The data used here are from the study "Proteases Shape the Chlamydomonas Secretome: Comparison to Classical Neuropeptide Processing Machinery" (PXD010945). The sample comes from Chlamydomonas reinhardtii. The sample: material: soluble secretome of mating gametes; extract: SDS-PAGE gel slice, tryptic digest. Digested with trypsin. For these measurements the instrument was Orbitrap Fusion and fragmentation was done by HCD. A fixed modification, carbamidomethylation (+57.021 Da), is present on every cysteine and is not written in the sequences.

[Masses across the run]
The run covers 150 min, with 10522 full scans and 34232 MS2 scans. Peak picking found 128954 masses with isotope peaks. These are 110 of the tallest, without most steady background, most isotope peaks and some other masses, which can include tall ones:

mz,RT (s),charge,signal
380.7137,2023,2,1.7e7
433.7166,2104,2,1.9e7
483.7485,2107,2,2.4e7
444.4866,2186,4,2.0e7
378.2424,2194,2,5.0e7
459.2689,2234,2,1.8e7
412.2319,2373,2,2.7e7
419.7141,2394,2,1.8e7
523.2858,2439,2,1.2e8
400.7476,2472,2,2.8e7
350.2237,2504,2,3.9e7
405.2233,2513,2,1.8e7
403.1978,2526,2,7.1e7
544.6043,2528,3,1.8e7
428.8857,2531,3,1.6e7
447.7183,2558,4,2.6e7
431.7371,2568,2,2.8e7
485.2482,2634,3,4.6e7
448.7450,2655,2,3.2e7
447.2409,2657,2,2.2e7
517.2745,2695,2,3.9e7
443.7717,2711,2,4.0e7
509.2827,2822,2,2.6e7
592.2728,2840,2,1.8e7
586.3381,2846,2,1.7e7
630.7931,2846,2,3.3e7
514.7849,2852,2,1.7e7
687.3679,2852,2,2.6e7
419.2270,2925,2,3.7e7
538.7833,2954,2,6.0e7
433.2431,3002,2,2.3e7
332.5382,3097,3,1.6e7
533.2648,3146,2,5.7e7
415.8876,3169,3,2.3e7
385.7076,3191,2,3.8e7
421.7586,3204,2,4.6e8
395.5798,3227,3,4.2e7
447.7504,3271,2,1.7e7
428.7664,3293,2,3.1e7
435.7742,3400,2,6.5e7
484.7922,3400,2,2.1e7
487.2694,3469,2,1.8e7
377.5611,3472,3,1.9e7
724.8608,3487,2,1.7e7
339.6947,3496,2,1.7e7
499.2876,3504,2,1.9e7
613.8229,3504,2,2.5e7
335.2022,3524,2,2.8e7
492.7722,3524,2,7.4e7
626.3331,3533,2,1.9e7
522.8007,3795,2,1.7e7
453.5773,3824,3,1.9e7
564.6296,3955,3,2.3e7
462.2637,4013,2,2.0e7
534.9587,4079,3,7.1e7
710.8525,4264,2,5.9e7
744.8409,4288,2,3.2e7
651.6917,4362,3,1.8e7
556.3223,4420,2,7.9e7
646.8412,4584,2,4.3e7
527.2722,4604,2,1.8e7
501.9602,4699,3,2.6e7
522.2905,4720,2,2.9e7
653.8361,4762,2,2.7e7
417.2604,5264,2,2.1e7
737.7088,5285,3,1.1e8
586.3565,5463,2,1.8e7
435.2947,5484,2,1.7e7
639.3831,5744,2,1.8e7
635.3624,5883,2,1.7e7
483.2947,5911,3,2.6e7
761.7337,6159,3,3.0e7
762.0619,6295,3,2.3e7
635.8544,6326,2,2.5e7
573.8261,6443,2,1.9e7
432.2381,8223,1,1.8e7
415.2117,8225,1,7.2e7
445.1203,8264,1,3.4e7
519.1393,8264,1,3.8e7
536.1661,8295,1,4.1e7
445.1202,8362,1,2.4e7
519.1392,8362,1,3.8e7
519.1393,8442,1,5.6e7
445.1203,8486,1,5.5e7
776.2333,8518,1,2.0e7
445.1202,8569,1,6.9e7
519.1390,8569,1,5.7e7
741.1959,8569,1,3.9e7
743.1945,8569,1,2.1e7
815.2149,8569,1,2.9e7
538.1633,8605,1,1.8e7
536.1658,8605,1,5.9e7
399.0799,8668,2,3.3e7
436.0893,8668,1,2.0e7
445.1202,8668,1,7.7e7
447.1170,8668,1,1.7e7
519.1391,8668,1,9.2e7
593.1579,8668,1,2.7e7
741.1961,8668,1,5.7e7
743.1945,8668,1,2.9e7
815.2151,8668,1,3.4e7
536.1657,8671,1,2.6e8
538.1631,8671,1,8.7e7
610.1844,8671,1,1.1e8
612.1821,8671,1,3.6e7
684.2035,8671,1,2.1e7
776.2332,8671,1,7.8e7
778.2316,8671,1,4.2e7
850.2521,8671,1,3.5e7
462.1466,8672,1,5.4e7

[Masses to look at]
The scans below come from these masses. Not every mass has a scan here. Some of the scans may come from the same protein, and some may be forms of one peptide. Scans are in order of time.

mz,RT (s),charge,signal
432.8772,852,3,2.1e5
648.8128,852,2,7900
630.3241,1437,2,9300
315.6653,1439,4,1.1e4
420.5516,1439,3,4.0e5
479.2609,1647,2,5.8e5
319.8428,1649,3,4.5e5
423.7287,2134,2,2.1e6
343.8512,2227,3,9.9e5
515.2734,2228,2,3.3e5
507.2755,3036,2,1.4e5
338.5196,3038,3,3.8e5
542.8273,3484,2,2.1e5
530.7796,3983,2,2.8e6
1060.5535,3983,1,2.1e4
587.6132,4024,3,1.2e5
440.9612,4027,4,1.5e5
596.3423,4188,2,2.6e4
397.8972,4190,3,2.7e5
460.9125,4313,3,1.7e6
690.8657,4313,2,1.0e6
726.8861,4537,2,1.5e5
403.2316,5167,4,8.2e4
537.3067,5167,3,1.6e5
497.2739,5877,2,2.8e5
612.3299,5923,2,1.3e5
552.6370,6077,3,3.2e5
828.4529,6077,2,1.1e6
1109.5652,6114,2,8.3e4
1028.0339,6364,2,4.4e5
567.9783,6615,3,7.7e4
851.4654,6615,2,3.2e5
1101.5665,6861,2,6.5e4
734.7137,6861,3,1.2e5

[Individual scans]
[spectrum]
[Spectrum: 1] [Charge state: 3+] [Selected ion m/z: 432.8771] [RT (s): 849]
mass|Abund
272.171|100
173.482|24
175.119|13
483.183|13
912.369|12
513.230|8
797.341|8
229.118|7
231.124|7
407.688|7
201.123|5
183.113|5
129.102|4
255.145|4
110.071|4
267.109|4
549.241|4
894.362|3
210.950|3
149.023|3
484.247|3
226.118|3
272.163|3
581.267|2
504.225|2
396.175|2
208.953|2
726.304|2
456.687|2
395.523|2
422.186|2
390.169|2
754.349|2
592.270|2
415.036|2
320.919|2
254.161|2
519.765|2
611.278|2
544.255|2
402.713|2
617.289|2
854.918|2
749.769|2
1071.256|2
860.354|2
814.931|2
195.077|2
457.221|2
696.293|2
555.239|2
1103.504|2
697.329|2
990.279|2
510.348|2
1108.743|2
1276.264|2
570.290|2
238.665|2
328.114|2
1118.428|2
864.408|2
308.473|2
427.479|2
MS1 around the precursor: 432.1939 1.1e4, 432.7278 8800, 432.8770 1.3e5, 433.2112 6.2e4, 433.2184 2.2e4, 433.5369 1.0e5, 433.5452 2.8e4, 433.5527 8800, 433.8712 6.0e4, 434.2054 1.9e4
Likeliest peptide: LDADKHETDPR
Reliability: 0.99
Explained peaks: imm H (110.071), y1 (175.119), a2 (201.123), b2 (229.118), y2-H2O (254.161), y2-NH3 (255.145), int(HE) (267.109), a3 (272.163), y2 (272.171), int(HETD) (483.183), b9-H2O++ (504.225), b9++ (513.230), y10++ (592.270), y5 (617.289), y6 (754.349)

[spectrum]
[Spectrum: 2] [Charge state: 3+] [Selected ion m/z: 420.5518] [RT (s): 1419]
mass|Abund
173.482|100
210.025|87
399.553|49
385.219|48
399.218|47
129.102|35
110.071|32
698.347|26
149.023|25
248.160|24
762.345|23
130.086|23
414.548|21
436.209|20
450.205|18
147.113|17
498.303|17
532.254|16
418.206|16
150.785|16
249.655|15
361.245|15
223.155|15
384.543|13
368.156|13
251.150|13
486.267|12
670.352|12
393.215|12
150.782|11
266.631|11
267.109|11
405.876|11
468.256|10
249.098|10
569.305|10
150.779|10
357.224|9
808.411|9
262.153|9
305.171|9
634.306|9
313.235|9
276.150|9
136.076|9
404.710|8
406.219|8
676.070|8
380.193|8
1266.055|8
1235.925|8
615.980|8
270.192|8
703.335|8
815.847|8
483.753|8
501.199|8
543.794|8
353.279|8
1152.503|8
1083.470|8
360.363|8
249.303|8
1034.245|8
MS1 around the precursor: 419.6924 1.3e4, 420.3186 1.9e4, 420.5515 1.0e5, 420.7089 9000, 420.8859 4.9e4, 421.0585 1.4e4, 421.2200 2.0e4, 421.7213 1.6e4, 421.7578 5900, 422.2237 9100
Likeliest peptide: RLDM[Oxidation]TEHITK
Reliability: 0.99
Explained peaks: imm H (110.071), y1-H2O (129.102), y1-NH3 (130.086), y1 (147.113), y2 (248.160), y4++ (249.655), b4++ (266.631), b2 (270.192), y5-H2O++ (305.171), a3 (357.224), y3 (361.245), int(TEH) (368.156), int(EHI) (380.193), b3 (385.219), prec-CH4SO+++ (399.218), prec-CH4SO+++ iso1 (399.553), prec-H2O+++ (414.548), b7++ (450.205), b4-CH4SO (468.256), y4 (498.303), b4 (532.254), b5-CH4SO (569.305), b6-CH4SO (698.347), b6 (762.345)

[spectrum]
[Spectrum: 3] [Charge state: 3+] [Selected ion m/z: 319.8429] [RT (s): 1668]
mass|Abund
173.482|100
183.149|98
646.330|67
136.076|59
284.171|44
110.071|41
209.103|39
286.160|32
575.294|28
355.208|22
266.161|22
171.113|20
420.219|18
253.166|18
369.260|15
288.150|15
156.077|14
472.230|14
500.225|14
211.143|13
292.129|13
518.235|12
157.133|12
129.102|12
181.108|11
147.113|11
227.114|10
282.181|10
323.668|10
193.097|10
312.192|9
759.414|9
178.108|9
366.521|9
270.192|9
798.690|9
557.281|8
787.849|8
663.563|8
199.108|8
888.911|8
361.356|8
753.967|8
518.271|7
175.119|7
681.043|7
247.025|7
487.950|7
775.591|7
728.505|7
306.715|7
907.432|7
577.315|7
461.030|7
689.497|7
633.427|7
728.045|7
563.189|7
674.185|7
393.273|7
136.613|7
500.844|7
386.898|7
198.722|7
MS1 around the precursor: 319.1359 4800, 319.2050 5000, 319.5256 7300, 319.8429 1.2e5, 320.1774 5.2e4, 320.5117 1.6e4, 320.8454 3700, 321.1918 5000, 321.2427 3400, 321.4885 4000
Likeliest peptide: TPIAGYAHK
Reliability: 0.99
Explained peaks: imm H (110.071), y1-H2O (129.102), imm Y (136.076), y1 (147.113), a2 (171.113), y3++ (178.108), b2 (199.108), y2-H2O (266.161), int(PIA) (282.181), y2 (284.171), y8+++ (286.160), y5++ (288.150), int(AGY) (292.129), b3 (312.192), y6++ (323.668), y3 (355.208), y8-NH3++ (420.219), y4 (518.271), y5 (575.294), y6 (646.330), y7 (759.414)

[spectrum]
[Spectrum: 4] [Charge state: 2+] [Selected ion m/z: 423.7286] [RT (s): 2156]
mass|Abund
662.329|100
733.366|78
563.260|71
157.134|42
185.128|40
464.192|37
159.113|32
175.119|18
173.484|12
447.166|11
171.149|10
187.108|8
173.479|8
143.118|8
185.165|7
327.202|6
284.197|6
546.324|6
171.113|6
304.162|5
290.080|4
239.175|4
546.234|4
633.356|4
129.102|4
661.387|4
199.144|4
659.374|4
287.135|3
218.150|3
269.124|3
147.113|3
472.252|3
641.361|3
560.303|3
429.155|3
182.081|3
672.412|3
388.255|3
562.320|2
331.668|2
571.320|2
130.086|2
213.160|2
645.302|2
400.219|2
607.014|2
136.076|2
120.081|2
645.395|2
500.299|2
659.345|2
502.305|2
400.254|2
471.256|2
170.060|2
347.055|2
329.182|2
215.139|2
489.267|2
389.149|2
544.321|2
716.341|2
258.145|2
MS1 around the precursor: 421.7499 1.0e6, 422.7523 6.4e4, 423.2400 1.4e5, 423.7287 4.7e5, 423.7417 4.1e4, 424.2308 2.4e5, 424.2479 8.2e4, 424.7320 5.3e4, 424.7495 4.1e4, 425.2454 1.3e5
Likeliest peptide: IAVVCER
Reliability: 0.99
Explained peaks: int(AV-CO) (143.118), a2 (157.134), int(AV) (171.113), int(VV-CO) (171.149), y1 (175.119), b2 (185.128), int(VV) (199.144), b3 (284.197), y2-NH3 (287.135), int(CE) (290.080), y2 (304.162), y5++ (331.668), int(VCE) (389.149), y3-NH3 (447.166), y3 (464.192), y4-NH3 (546.234), y4 (563.260), y5-NH3 (645.302), y5 (662.329), y6-NH3 (716.341), y6 (733.366)

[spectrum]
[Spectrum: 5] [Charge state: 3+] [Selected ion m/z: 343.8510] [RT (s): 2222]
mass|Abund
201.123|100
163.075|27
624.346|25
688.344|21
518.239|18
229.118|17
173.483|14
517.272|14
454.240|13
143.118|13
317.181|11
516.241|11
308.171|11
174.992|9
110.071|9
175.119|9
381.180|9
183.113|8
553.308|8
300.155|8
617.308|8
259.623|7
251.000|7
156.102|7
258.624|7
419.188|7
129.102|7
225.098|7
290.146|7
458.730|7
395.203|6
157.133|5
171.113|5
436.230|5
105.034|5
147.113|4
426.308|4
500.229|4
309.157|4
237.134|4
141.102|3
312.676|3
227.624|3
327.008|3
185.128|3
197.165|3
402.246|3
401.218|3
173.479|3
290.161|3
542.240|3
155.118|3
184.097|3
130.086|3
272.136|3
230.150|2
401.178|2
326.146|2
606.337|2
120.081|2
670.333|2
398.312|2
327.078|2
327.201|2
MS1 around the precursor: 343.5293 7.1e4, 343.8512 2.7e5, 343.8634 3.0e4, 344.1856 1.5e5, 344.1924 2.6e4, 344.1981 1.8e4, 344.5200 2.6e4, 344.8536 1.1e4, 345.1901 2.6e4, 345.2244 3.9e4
Likeliest peptide: IDIAVHSM[Oxidation]K
Reliability: 0.99
Explained peaks: imm H (110.071), y1-H2O (129.102), y1-NH3 (130.086), int(AV-CO) (143.118), y1 (147.113), int(IA-CO) (157.133), int(AV) (171.113), int(IA) (185.128), a2 (201.123), int(HS) (225.098), y4-CH4SO++ (227.624), b2 (229.118), y2-CH4SO (230.150), int(VH) (237.134), y4++ (259.623), y5-H2O++ (300.155), int(AVH) (308.171), y5++ (309.157), y3-CH4SO (317.181), y3 (381.180), int(AVHS) (395.203), y7++ (401.218), y4-CH4SO (454.240), y8++ (458.730), y4-H2O (500.229), y4 (518.239), y5-CH4SO (553.308), y5 (617.308), y6-CH4SO (624.346), y6-H2O (670.333), y6 (688.344)

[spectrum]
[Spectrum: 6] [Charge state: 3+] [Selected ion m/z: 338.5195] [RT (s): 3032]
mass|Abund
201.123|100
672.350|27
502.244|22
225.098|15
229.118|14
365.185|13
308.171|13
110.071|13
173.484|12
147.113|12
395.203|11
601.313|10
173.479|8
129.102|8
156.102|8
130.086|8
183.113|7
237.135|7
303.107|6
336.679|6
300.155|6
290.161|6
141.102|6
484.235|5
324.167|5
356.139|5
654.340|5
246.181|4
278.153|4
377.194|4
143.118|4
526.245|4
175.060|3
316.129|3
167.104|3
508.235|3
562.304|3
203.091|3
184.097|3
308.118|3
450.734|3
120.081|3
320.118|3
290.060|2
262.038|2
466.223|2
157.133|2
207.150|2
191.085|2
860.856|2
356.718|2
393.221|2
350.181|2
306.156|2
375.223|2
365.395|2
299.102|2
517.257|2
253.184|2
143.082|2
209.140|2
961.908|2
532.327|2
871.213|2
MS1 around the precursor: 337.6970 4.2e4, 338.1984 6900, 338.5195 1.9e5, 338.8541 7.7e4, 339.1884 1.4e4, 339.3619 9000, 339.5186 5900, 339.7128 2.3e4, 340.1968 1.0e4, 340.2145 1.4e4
Against scan 5, this peptide measures about 15.99 Da lighter. Shared peaks include that scan's b2 and y1. Moved by the same mass, divided by the ion's charge: that scan's y3 to 365.185, y4 to 502.244, y5 to 601.313, y6 to 672.350, y7++ to 393.221.
Likeliest peptide: IDIAVHSMK
Reliability: 0.99
Explained peaks: imm H (110.071), y1-H2O (129.102), y1-NH3 (130.086), y1 (147.113), a2 (201.123), int(VH-CO) (209.140), int(HS) (225.098), b2 (229.118), int(VH) (237.135), y2 (278.153), int(DIA) (300.155), int(VHS-H2O) (306.156), int(AVH) (308.171), int(VHS) (324.167), y6++ (336.679), int(HSM) (356.139), y3 (365.185), y7++ (393.221), int(AVHS) (395.203), y8++ (450.734), y4-H2O (484.235), y4 (502.244), y5 (601.313), y6-H2O (654.340), y6 (672.350)

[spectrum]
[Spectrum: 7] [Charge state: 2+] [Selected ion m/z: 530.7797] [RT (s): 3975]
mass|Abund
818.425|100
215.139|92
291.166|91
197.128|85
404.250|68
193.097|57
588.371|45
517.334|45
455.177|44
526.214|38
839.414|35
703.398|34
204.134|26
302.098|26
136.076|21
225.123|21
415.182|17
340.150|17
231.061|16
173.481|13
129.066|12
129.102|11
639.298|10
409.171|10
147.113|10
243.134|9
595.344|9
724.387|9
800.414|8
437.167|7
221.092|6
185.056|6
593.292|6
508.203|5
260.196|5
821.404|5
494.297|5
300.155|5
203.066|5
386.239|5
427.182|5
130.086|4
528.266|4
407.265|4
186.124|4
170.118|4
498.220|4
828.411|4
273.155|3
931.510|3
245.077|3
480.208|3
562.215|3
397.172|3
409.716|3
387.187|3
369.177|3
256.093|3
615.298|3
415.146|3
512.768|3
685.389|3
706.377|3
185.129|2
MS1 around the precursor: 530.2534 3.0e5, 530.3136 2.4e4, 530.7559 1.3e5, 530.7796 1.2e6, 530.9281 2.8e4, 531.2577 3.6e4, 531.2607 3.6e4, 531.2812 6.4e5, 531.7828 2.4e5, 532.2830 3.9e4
Likeliest peptide: EIDDALLSGK
Reliability: 0.99
Explained peaks: y1-H2O (129.102), y1-NH3 (130.086), y1 (147.113), int(AL) (185.129), y2-H2O (186.124), int(DD-CO) (203.066), y2 (204.134), a2 (215.139), b2-H2O (225.123), int(DD) (231.061), b2 (243.134), y3-H2O (273.155), y3 (291.166), int(DAL) (300.155), int(DDA) (302.098), b3-H2O (340.150), y4-H2O (386.239), y4 (404.250), y8++ (409.716), int(IDDA) (415.182), b4-H2O (455.177), y5 (517.334), b5-H2O (526.214), y6 (588.371), b6-H2O (639.298), y7-H2O (685.389), y7 (703.398), y8-H2O (800.414), y8 (818.425), b8-H2O (839.414), y9 (931.510)
Likely co-fragmented peptide: GYDETSFLK (2+), giving b2 (221.092), y2 (260.196), y3 (407.265), y4 (494.297), y5 (595.344), y6 (724.387)

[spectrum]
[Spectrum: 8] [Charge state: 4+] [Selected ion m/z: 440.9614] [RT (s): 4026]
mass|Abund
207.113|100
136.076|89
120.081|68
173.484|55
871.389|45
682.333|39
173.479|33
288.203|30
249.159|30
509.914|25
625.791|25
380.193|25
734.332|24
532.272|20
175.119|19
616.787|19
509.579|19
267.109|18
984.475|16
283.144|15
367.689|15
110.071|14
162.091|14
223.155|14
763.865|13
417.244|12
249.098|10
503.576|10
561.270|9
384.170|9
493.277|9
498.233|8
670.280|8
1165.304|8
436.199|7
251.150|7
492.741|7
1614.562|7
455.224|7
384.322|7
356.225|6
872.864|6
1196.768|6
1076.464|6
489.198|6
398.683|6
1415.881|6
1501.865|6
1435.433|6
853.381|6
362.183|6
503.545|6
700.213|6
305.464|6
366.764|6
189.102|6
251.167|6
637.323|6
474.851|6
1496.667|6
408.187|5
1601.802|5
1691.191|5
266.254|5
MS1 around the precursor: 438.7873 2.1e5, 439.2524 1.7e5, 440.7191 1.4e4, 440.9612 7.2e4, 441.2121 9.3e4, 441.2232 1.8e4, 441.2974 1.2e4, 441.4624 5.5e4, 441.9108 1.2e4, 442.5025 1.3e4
Likeliest peptide: SFYLEHIHSDDEIR
Reliability: 0.99
Explained peaks: imm H (110.071), imm F (120.081), imm Y (136.076), y1 (175.119), a2 (207.113), int(HI-CO) (223.155), int(EH-H2O) (249.098), int(HI) (251.150), int(EH) (267.109), y2 (288.203), int(LEH-H2O) (362.183), int(LEH) (380.193), y3 (417.244), y7++ (436.199), y11+++ (455.224), y8++ (492.741), int(LEHI) (493.277), y12+++ (509.579), y12+++ iso1 (509.914), y4 (532.272), y9++ (561.270), y10-H2O++ (616.787), y10++ (625.791), y11++ (682.333), y6 (734.332), y12++ (763.865), y7-H2O (853.381), y7 (871.389), y8 (984.475)

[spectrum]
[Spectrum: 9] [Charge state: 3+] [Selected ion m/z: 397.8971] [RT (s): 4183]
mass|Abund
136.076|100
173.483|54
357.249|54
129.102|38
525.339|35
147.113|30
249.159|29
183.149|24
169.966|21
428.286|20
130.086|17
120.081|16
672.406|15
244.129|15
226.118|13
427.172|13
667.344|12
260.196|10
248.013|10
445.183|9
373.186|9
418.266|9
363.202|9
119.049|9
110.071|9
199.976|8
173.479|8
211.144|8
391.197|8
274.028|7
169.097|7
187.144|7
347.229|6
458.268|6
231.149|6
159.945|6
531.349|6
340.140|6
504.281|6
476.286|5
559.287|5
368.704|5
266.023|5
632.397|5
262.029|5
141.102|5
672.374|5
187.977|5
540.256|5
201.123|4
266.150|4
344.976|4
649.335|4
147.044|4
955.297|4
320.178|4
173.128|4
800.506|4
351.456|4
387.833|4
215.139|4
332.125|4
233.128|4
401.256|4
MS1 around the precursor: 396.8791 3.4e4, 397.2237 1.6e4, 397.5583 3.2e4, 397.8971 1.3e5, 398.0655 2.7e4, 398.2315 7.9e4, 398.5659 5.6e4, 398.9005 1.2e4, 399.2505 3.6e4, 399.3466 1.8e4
Likeliest peptide: YLDKFPAPIK
Reliability: 0.99
Explained peaks: imm F (120.081), y1-H2O (129.102), y1-NH3 (130.086), imm Y (136.076), int(PA-CO) (141.102), y1 (147.113), int(PA) (169.097), int(PI-CO) (183.149), int(PI) (211.144), int(DK) (244.129), a2 (249.159), y2 (260.196), int(PAP) (266.150), y3 (357.249), int(DKF) (391.197), y4 (428.286), y8++ (458.268), int(LDKF) (504.281), y5 (525.339), b5-H2O (649.335), b5 (667.344), y6 (672.406), y7 (800.506)

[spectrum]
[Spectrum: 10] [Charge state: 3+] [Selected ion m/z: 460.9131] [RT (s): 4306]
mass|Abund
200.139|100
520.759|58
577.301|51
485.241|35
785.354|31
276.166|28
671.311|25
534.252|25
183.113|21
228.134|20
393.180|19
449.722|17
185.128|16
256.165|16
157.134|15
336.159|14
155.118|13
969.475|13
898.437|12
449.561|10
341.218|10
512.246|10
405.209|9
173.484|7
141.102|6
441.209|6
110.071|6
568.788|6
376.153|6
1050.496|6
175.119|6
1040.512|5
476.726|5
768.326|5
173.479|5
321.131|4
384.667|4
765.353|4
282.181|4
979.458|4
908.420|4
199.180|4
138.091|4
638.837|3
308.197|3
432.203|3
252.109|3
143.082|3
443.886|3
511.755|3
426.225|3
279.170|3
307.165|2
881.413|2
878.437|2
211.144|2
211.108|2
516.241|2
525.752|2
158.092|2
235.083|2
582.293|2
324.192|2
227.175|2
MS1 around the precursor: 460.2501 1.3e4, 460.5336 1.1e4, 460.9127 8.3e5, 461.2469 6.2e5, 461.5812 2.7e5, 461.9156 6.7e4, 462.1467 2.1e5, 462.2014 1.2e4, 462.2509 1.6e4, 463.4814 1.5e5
Likeliest peptide: NLLAALNHEETR
Reliability: 0.99
Explained peaks: imm H (110.071), int(AA) (143.082), int(LA-CO) (157.134), y1-NH3 (158.092), y1 (175.119), int(LA) (185.128), int(LL-CO) (199.180), a2 (200.139), b2-NH3 (211.108), int(LL) (227.175), b2 (228.134), int(NH) (252.109), int(LAA) (256.165), y2 (276.166), b3-NH3 (324.192), y5++ (336.159), b3 (341.218), y6-NH3++ (384.667), y6++ (393.180), y3 (405.209), y7-NH3++ (441.209), y7++ (449.722), y8-NH3++ (476.726), y8++ (485.241), y9-H2O++ (511.755), y9-NH3++ (512.246), y4-H2O (516.241), y9++ (520.759), y4 (534.252), y10-NH3++ (568.788), y10++ (577.301), y5 (671.311), y6-NH3 (768.326), y6 (785.354), y7-NH3 (881.413), y7 (898.437), y8 (969.475), y9 (1040.512)

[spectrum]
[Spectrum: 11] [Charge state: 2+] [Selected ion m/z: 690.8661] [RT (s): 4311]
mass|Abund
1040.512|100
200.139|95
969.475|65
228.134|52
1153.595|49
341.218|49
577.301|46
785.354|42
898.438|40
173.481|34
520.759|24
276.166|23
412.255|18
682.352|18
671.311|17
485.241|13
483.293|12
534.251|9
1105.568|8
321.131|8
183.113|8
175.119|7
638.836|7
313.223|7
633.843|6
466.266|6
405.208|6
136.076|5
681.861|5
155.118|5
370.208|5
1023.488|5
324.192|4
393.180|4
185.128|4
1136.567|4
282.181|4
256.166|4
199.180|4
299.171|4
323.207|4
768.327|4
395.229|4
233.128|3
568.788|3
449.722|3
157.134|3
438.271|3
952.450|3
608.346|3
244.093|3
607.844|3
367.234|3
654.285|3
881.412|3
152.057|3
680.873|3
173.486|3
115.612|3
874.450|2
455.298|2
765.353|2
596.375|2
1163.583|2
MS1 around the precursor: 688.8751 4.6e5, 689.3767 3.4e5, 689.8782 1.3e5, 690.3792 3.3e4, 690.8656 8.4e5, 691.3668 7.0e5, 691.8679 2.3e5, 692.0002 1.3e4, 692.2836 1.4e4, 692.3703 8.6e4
Same neutral mass as scan 10, in a different charge state and at about the same time. Shared peaks include scan 10's y6++, y7, y7++, y8, y8++, y9, y9++ and y10++.
Likeliest peptide: NLLAALNHEETR
Reliability: 0.99
Explained peaks: int(LA-CO) (157.134), y1 (175.119), int(LA) (185.128), a2 (200.139), b2 (228.134), int(LAA) (256.166), y2 (276.166), int(ALN) (299.171), a3 (313.223), b3-H2O (323.207), b3-NH3 (324.192), b3 (341.218), int(AALN) (370.208), y6++ (393.180), b4-NH3 (395.229), y3 (405.208), b4 (412.255), y7++ (449.722), a5 (455.298), b5-NH3 (466.266), b5 (483.293), y8++ (485.241), y9++ (520.759), y4 (534.251), y10-NH3++ (568.788), y10++ (577.301), b6 (596.375), y11++ (633.843), y5-NH3 (654.285), y5 (671.311), prec-H2O++ (681.861), prec-NH3++ (682.352), y6-NH3 (768.327), y6 (785.354), y7-NH3 (881.412), y7 (898.438), y8-NH3 (952.450), y8 (969.475), y9-NH3 (1023.488), y9 (1040.512), b10 (1105.568), y10-NH3 (1136.567), y10 (1153.595)

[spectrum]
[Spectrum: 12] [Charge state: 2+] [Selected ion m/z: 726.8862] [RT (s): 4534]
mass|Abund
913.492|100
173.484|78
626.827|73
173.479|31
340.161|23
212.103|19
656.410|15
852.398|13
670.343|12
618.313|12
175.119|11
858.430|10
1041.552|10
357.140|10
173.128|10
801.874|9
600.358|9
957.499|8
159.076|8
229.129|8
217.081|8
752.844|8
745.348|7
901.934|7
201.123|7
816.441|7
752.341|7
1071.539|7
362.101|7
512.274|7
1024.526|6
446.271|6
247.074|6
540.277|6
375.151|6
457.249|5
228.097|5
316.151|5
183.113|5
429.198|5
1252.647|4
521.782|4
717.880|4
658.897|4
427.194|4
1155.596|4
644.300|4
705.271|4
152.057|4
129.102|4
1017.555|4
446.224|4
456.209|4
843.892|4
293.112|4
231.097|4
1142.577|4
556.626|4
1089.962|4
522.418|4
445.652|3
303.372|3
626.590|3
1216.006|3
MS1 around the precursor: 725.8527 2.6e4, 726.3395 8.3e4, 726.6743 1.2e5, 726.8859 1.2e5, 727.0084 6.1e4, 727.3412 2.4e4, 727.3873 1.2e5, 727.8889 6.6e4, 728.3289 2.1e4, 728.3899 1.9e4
Likeliest peptide: LSPNQPCPLSALR
Reliability: 0.99
Explained peaks: int(SA) (159.076), a2 (173.128), y1 (175.119), b2-H2O (183.113), b2 (201.123), int(PN) (212.103), int(PNQ) (340.161), int(SPNQ) (427.194), y4 (446.271), y8++ (457.249), y9-H2O++ (512.274), b5 (540.277), y11-NH3++ (618.313), y11++ (626.827), y6 (656.410), y12++ (670.343), prec-H2O++ (717.880), y7 (816.441), y8 (913.492), y9-NH3 (1024.526), y9 (1041.552), y10 (1155.596), y11 (1252.647)

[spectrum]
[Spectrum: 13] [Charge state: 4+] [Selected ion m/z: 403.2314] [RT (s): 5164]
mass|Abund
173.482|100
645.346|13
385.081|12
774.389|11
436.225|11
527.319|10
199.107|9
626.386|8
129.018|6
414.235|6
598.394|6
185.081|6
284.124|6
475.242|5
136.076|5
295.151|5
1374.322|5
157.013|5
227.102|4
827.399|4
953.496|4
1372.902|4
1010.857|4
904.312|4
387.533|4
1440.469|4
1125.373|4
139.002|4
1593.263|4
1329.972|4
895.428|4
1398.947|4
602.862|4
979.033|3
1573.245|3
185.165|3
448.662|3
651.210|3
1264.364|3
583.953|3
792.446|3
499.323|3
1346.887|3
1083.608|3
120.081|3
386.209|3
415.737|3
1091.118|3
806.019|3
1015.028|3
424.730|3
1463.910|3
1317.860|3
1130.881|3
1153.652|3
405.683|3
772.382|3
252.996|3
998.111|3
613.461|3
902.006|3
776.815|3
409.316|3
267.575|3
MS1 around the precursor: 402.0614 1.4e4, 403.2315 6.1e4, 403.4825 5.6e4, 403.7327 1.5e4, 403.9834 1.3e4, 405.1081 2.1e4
Likeliest peptide: KGDLLVLPEGIYHR
Reliability: 0.99
Explained peaks: imm Y (136.076), b4-NH3++ (199.107), b3-NH3 (284.124), y2-NH3 (295.151), b4 (414.235), y7++ (436.225), y3 (475.242), a5 (499.323), b5 (527.319), a6 (598.394), b6 (626.386), y5 (645.346), y6 (774.389)

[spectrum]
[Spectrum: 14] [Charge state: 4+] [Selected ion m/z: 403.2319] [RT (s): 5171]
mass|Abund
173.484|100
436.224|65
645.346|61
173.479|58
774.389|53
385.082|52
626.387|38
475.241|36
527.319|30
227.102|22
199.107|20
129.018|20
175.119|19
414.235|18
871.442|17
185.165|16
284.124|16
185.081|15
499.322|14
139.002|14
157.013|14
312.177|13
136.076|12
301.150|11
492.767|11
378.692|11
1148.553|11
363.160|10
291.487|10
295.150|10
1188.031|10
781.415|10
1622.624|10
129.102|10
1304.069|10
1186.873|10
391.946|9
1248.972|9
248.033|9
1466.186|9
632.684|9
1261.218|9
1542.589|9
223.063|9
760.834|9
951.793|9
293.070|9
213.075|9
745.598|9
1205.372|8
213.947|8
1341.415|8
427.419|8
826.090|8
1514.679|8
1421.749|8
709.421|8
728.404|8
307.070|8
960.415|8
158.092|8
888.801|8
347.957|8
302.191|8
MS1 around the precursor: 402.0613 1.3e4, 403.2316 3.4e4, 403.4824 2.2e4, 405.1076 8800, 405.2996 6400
The same precursor as scan 13 and at about the same time. The peaks in common include that scan's b4, b5, b6, y3, y5, y6 and y7++.
Likeliest peptide: KGDLLVLPEGIYHR
Reliability: 0.99
Explained peaks: imm Y (136.076), y1-NH3 (158.092), y1 (175.119), b4-NH3++ (199.107), int(PE) (227.102), b3-NH3 (284.124), y2-NH3 (295.150), b3 (301.150), y2 (312.177), y6-H2O++ (378.692), b4 (414.235), y7++ (436.224), y3 (475.241), y8++ (492.767), a5 (499.322), b5 (527.319), b6 (626.387), y5 (645.346), y6 (774.389), y7 (871.442)

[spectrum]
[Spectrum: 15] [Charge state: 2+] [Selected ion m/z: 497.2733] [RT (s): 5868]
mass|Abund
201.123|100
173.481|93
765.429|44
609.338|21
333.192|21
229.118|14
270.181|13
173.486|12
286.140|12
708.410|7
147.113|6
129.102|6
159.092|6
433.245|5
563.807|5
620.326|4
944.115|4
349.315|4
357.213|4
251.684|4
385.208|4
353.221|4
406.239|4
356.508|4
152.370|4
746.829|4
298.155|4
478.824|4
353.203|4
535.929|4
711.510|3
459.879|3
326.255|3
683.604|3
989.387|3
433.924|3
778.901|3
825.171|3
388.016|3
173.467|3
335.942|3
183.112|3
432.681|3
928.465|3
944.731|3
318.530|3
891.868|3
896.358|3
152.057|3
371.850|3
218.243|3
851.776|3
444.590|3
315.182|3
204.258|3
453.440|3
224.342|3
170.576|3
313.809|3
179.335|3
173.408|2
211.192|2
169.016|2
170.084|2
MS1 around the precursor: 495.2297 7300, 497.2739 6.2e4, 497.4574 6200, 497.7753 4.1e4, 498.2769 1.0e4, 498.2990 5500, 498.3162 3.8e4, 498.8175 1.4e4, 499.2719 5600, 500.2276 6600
Likeliest peptide: DLGVLYWK
Reliability: 0.99
Explained peaks: y1-H2O (129.102), y1 (147.113), imm W (159.092), a2 (201.123), b2 (229.118), int(LGV) (270.181), b3 (286.140), y2-H2O (315.182), y2 (333.192), a4 (357.213), b4 (385.208), int(GVLY) (433.245), y4 (609.338), y5 (708.410), y6 (765.429)

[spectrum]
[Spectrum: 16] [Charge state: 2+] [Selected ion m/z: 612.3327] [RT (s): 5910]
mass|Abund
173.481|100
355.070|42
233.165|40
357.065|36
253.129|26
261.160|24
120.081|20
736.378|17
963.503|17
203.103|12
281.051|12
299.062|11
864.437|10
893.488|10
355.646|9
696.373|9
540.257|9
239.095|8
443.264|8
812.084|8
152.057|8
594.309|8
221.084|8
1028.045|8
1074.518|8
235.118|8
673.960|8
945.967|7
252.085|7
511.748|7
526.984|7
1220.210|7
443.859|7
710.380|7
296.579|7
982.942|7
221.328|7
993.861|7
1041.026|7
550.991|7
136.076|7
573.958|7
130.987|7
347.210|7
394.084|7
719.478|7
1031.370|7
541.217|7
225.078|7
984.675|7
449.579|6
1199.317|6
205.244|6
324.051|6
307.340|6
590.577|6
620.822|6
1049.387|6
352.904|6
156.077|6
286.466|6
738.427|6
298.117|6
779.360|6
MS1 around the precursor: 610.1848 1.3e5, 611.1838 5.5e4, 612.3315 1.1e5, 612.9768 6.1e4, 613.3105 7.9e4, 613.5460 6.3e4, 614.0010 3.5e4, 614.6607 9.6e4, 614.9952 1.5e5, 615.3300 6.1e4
Likeliest peptide: LFVGAPVWTPH
Reliability: 0.99
Explained peaks: imm F (120.081), y1 (156.077), a2 (233.165), y2-H2O (235.118), y2 (253.129), b2 (261.160), y4 (540.257), y6 (736.378), y8 (864.437), y9 (963.503)

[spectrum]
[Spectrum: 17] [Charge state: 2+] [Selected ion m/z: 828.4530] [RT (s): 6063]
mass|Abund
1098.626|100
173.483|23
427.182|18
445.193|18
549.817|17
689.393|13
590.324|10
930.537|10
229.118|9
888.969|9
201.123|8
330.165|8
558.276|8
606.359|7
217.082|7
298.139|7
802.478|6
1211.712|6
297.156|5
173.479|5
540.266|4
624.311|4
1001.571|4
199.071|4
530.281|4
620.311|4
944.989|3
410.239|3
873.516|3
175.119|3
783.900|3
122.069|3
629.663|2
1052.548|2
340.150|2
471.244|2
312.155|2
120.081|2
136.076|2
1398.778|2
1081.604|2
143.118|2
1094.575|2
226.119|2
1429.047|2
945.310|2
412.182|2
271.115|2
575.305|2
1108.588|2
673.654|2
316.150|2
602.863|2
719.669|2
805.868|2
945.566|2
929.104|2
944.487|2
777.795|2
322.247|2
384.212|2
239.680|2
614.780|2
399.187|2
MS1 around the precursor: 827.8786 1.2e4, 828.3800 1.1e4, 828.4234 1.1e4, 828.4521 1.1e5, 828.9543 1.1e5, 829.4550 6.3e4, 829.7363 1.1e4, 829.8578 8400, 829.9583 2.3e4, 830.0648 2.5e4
Likeliest peptide: DLSELPAGAIVGSASLR
Reliability: 0.99
Explained peaks: y1 (175.119), int(SE-H2O) (199.071), a2 (201.123), int(SE) (217.082), int(PAG) (226.119), b2 (229.118), int(PAGA) (297.156), b3-H2O (298.139), int(LSE-H2O) (312.155), b3 (316.150), int(LSE) (330.165), int(PAGAI) (410.239), b4-H2O (427.182), b4 (445.193), a5 (530.281), b5-H2O (540.266), y12++ (549.817), b5 (558.276), y6 (590.324), y13++ (606.359), y7 (689.393), y8 (802.478), y9 (873.516), y10 (930.537), y11 (1001.571), y12-NH3 (1081.604), y12 (1098.626), y13 (1211.712)

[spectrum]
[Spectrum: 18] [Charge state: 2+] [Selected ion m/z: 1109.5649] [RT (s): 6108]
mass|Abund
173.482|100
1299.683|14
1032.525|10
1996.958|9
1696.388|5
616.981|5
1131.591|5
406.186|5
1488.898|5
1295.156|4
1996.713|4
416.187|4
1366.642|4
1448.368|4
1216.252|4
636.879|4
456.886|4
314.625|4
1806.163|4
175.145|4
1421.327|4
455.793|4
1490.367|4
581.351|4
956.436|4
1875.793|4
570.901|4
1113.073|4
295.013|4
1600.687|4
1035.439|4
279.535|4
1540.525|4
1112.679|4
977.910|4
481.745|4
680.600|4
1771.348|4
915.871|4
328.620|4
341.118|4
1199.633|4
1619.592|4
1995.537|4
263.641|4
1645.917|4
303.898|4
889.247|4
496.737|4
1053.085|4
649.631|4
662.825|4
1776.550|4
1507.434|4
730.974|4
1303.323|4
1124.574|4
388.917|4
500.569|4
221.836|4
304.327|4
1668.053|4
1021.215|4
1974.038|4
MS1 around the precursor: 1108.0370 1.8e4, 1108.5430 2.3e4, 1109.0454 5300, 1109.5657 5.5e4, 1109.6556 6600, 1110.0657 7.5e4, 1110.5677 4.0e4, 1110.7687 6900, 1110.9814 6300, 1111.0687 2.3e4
Likeliest peptide: TLSIDEM[Oxidation]LPAVSQGAIGIACR
Reliability: 0.60
Next best: anything else, 0.40
Explained peaks: y3 (406.186), y10 (1032.525), y11 (1131.591), y13 (1299.683)

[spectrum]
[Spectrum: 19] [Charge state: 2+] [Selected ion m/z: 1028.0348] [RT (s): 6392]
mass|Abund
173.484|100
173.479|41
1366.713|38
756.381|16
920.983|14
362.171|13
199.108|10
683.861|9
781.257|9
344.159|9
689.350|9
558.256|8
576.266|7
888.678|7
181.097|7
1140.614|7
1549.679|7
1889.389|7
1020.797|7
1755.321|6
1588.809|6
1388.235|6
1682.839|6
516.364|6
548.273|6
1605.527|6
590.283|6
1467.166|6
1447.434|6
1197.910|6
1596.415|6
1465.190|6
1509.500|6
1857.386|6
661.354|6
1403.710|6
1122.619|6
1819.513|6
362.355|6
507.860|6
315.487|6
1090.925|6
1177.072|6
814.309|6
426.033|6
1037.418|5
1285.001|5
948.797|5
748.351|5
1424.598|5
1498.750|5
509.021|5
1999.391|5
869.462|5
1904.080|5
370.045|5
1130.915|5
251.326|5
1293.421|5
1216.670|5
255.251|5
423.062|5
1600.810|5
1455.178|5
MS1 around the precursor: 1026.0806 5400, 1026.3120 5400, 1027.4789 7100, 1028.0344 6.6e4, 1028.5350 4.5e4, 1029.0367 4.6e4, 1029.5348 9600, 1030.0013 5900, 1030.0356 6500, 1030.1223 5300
Likeliest peptide: DVPTYLPEGTILPCNLPR
Reliability: 0.90
Explained peaks: int(PTY-H2O) (344.159), int(PTY) (362.171), a5 (548.273), b5-H2O (558.256), b5 (576.266), a6 (661.354), y12++ (683.861), b6 (689.350), y6 (756.381), y7 (869.462), y16++ (920.983), y10 (1140.614), y12 (1366.713)

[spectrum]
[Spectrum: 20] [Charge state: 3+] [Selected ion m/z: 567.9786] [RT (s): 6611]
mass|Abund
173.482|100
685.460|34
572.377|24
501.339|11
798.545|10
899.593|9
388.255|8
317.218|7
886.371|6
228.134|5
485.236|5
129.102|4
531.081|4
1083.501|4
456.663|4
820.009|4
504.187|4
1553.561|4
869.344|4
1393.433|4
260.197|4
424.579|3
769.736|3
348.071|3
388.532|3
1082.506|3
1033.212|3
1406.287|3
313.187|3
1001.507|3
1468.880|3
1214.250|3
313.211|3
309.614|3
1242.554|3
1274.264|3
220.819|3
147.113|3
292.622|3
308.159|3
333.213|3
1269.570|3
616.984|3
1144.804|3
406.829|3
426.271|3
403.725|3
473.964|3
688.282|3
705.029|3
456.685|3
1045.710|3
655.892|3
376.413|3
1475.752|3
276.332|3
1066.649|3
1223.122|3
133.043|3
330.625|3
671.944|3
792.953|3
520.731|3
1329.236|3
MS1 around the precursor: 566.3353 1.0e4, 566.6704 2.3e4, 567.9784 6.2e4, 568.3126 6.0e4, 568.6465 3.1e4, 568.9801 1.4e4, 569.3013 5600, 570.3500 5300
Likeliest peptide: LNEGACSATLLALAGLK
Reliability: 0.99
Explained peaks: y1-H2O (129.102), imm C(cam) (133.043), y1 (147.113), b2 (228.134), y2 (260.197), int(ALAG) (313.187), y3 (317.218), y4 (388.255), b5 (485.236), y5 (501.339), y6 (572.377), y7 (685.460), y8 (798.545), b9-H2O (886.371), y9 (899.593)

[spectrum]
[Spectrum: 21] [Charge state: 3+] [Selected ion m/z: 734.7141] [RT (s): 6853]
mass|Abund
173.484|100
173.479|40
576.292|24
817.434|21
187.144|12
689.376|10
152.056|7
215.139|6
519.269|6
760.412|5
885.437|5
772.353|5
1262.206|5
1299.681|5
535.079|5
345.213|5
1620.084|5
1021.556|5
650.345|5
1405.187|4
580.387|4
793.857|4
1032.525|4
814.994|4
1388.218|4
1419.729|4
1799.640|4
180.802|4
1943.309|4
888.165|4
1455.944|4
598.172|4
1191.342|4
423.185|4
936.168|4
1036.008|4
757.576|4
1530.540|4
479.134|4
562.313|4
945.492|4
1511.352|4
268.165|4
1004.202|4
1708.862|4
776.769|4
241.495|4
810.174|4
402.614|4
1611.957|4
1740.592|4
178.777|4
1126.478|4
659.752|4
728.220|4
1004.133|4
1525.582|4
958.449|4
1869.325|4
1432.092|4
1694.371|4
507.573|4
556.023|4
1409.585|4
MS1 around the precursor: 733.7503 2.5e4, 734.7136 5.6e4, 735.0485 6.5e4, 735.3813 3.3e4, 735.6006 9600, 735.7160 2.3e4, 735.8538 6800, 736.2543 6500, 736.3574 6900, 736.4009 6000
Likeliest peptide: TLSIDEMLPAVSQGAIGIACR
Reliability: 0.90
Explained peaks: a2 (187.144), b2 (215.139), int(PAV) (268.165), y4 (519.269), y5 (576.292), y13++ (650.345), y6 (689.376), y7 (760.412), b7-H2O (772.353), y8 (817.434), b8-H2O (885.437), y9 (945.492), y10 (1032.525), y13 (1299.681)

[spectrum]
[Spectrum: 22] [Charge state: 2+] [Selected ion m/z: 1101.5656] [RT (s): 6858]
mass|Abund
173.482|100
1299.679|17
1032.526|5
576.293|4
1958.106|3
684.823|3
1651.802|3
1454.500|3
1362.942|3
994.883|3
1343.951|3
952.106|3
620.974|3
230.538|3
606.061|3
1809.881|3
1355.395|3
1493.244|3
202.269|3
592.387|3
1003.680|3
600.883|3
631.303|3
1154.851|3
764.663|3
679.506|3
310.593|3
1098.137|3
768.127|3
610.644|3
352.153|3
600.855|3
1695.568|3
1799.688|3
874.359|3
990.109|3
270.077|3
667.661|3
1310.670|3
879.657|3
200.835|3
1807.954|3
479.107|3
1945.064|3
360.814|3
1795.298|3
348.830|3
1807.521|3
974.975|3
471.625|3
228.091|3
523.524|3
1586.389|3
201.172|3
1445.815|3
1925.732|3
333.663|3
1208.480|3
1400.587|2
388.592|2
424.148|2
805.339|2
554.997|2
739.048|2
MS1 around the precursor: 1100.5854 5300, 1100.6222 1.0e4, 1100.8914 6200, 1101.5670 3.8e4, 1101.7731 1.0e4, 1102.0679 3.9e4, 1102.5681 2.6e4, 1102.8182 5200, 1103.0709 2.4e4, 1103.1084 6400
The same neutral mass as scan 21, in a different charge state and at about the same time. Shared peaks include scan 21's y5, y10 and y13.
Likeliest peptide: TLSIDEMLPAVSQGAIGIACR
Reliability: 0.60
Next best: anything else, 0.40
Explained peaks: y5 (576.293), y10 (1032.526), y13 (1299.679)

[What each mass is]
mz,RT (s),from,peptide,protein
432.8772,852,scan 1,LDADKHETDPR,Acireductone dioxygenase (A8IY04)
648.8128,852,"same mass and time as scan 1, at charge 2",LDADKHETDPR,Acireductone dioxygenase (A8IY04)
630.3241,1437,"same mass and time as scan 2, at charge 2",RLDM[Oxidation]TEHITK,"Porphobilinogen deaminase, chloroplastic (A8JFB1)"
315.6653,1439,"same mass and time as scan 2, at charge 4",RLDM[Oxidation]TEHITK,"Porphobilinogen deaminase, chloroplastic (A8JFB1)"
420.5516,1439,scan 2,RLDM[Oxidation]TEHITK,"Porphobilinogen deaminase, chloroplastic (A8JFB1)"
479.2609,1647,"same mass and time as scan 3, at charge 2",TPIAGYAHK,"Porphobilinogen deaminase, chloroplastic (A8JFB1)"
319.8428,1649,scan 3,TPIAGYAHK,"Porphobilinogen deaminase, chloroplastic (A8JFB1)"
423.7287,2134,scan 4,IAVVCER,"Porphobilinogen deaminase, chloroplastic (A8JFB1)"
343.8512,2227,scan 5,IDIAVHSM[Oxidation]K,"Porphobilinogen deaminase, chloroplastic (A8JFB1)"
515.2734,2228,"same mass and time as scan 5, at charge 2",IDIAVHSM[Oxidation]K,"Porphobilinogen deaminase, chloroplastic (A8JFB1)"
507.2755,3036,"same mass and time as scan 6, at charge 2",IDIAVHSMK,"Porphobilinogen deaminase, chloroplastic (A8JFB1)"
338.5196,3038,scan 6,IDIAVHSMK,"Porphobilinogen deaminase, chloroplastic (A8JFB1)"
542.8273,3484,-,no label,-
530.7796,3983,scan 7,EIDDALLSGK,"Porphobilinogen deaminase, chloroplastic (A8JFB1)"
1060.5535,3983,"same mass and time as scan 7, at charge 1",EIDDALLSGK,"Porphobilinogen deaminase, chloroplastic (A8JFB1)"
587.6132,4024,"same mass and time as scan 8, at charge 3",SFYLEHIHSDDEIR,Acireductone dioxygenase (A8IY04)
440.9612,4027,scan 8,SFYLEHIHSDDEIR,Acireductone dioxygenase (A8IY04)
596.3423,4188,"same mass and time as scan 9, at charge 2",YLDKFPAPIK,Acireductone dioxygenase (A8IY04)
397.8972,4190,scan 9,YLDKFPAPIK,Acireductone dioxygenase (A8IY04)
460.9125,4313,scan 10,NLLAALNHEETR,"Porphobilinogen deaminase, chloroplastic (A8JFB1)"
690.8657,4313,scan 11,NLLAALNHEETR,"Porphobilinogen deaminase, chloroplastic (A8JFB1)"
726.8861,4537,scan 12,LSPNQPCPLSALR,Acireductone dioxygenase (A8IY04)
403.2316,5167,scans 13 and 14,KGDLLVLPEGIYHR,Acireductone dioxygenase (A8IY04)
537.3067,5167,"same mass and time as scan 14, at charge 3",KGDLLVLPEGIYHR,Acireductone dioxygenase (A8IY04)
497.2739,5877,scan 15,DLGVLYWK,Acireductone dioxygenase (A8IY04)
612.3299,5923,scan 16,LFVGAPVWTPH,Acireductone dioxygenase (A8IY04)
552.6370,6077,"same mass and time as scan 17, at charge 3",DLSELPAGAIVGSASLR,"Porphobilinogen deaminase, chloroplastic (A8JFB1)"
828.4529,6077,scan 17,DLSELPAGAIVGSASLR,"Porphobilinogen deaminase, chloroplastic (A8JFB1)"
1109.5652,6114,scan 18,TLSIDEM[Oxidation]LPAVSQGAIGIACR (uncertain),"Porphobilinogen deaminase, chloroplastic (A8JFB1), if the peptide is right"
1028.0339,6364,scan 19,DVPTYLPEGTILPCNLPR,"Porphobilinogen deaminase, chloroplastic (A8JFB1)"
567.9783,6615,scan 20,LNEGACSATLLALAGLK,"Porphobilinogen deaminase, chloroplastic (A8JFB1)"
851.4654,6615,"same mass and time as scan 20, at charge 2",LNEGACSATLLALAGLK,"Porphobilinogen deaminase, chloroplastic (A8JFB1)"
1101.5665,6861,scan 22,TLSIDEMLPAVSQGAIGIACR (uncertain),"Porphobilinogen deaminase, chloroplastic (A8JFB1), if the peptide is right"
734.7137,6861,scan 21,TLSIDEMLPAVSQGAIGIACR,"Porphobilinogen deaminase, chloroplastic (A8JFB1)"

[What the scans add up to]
- Scans 1, 8, 9, 12, 13, 14, 15 and 16: 7 peptides of Acireductone dioxygenase (CHLRE_12g542850v5, A8IY04). These scans cover residues 42-73, 105-118, 143-156, 170-180 and 193-202 of its 205 residues.
- Scans 2, 3, 4, 5, 6, 7, 10, 11, 17, 19, 20 and 21: 10 peptides of Porphobilinogen deaminase, chloroplastic (CHLRE_16g663900v5, A8JFB1). These scans cover residues 106-142, 156-172, 200-247, 255-273 and 285-293 of its 349 residues. Scans 18 and 22 may belong here too.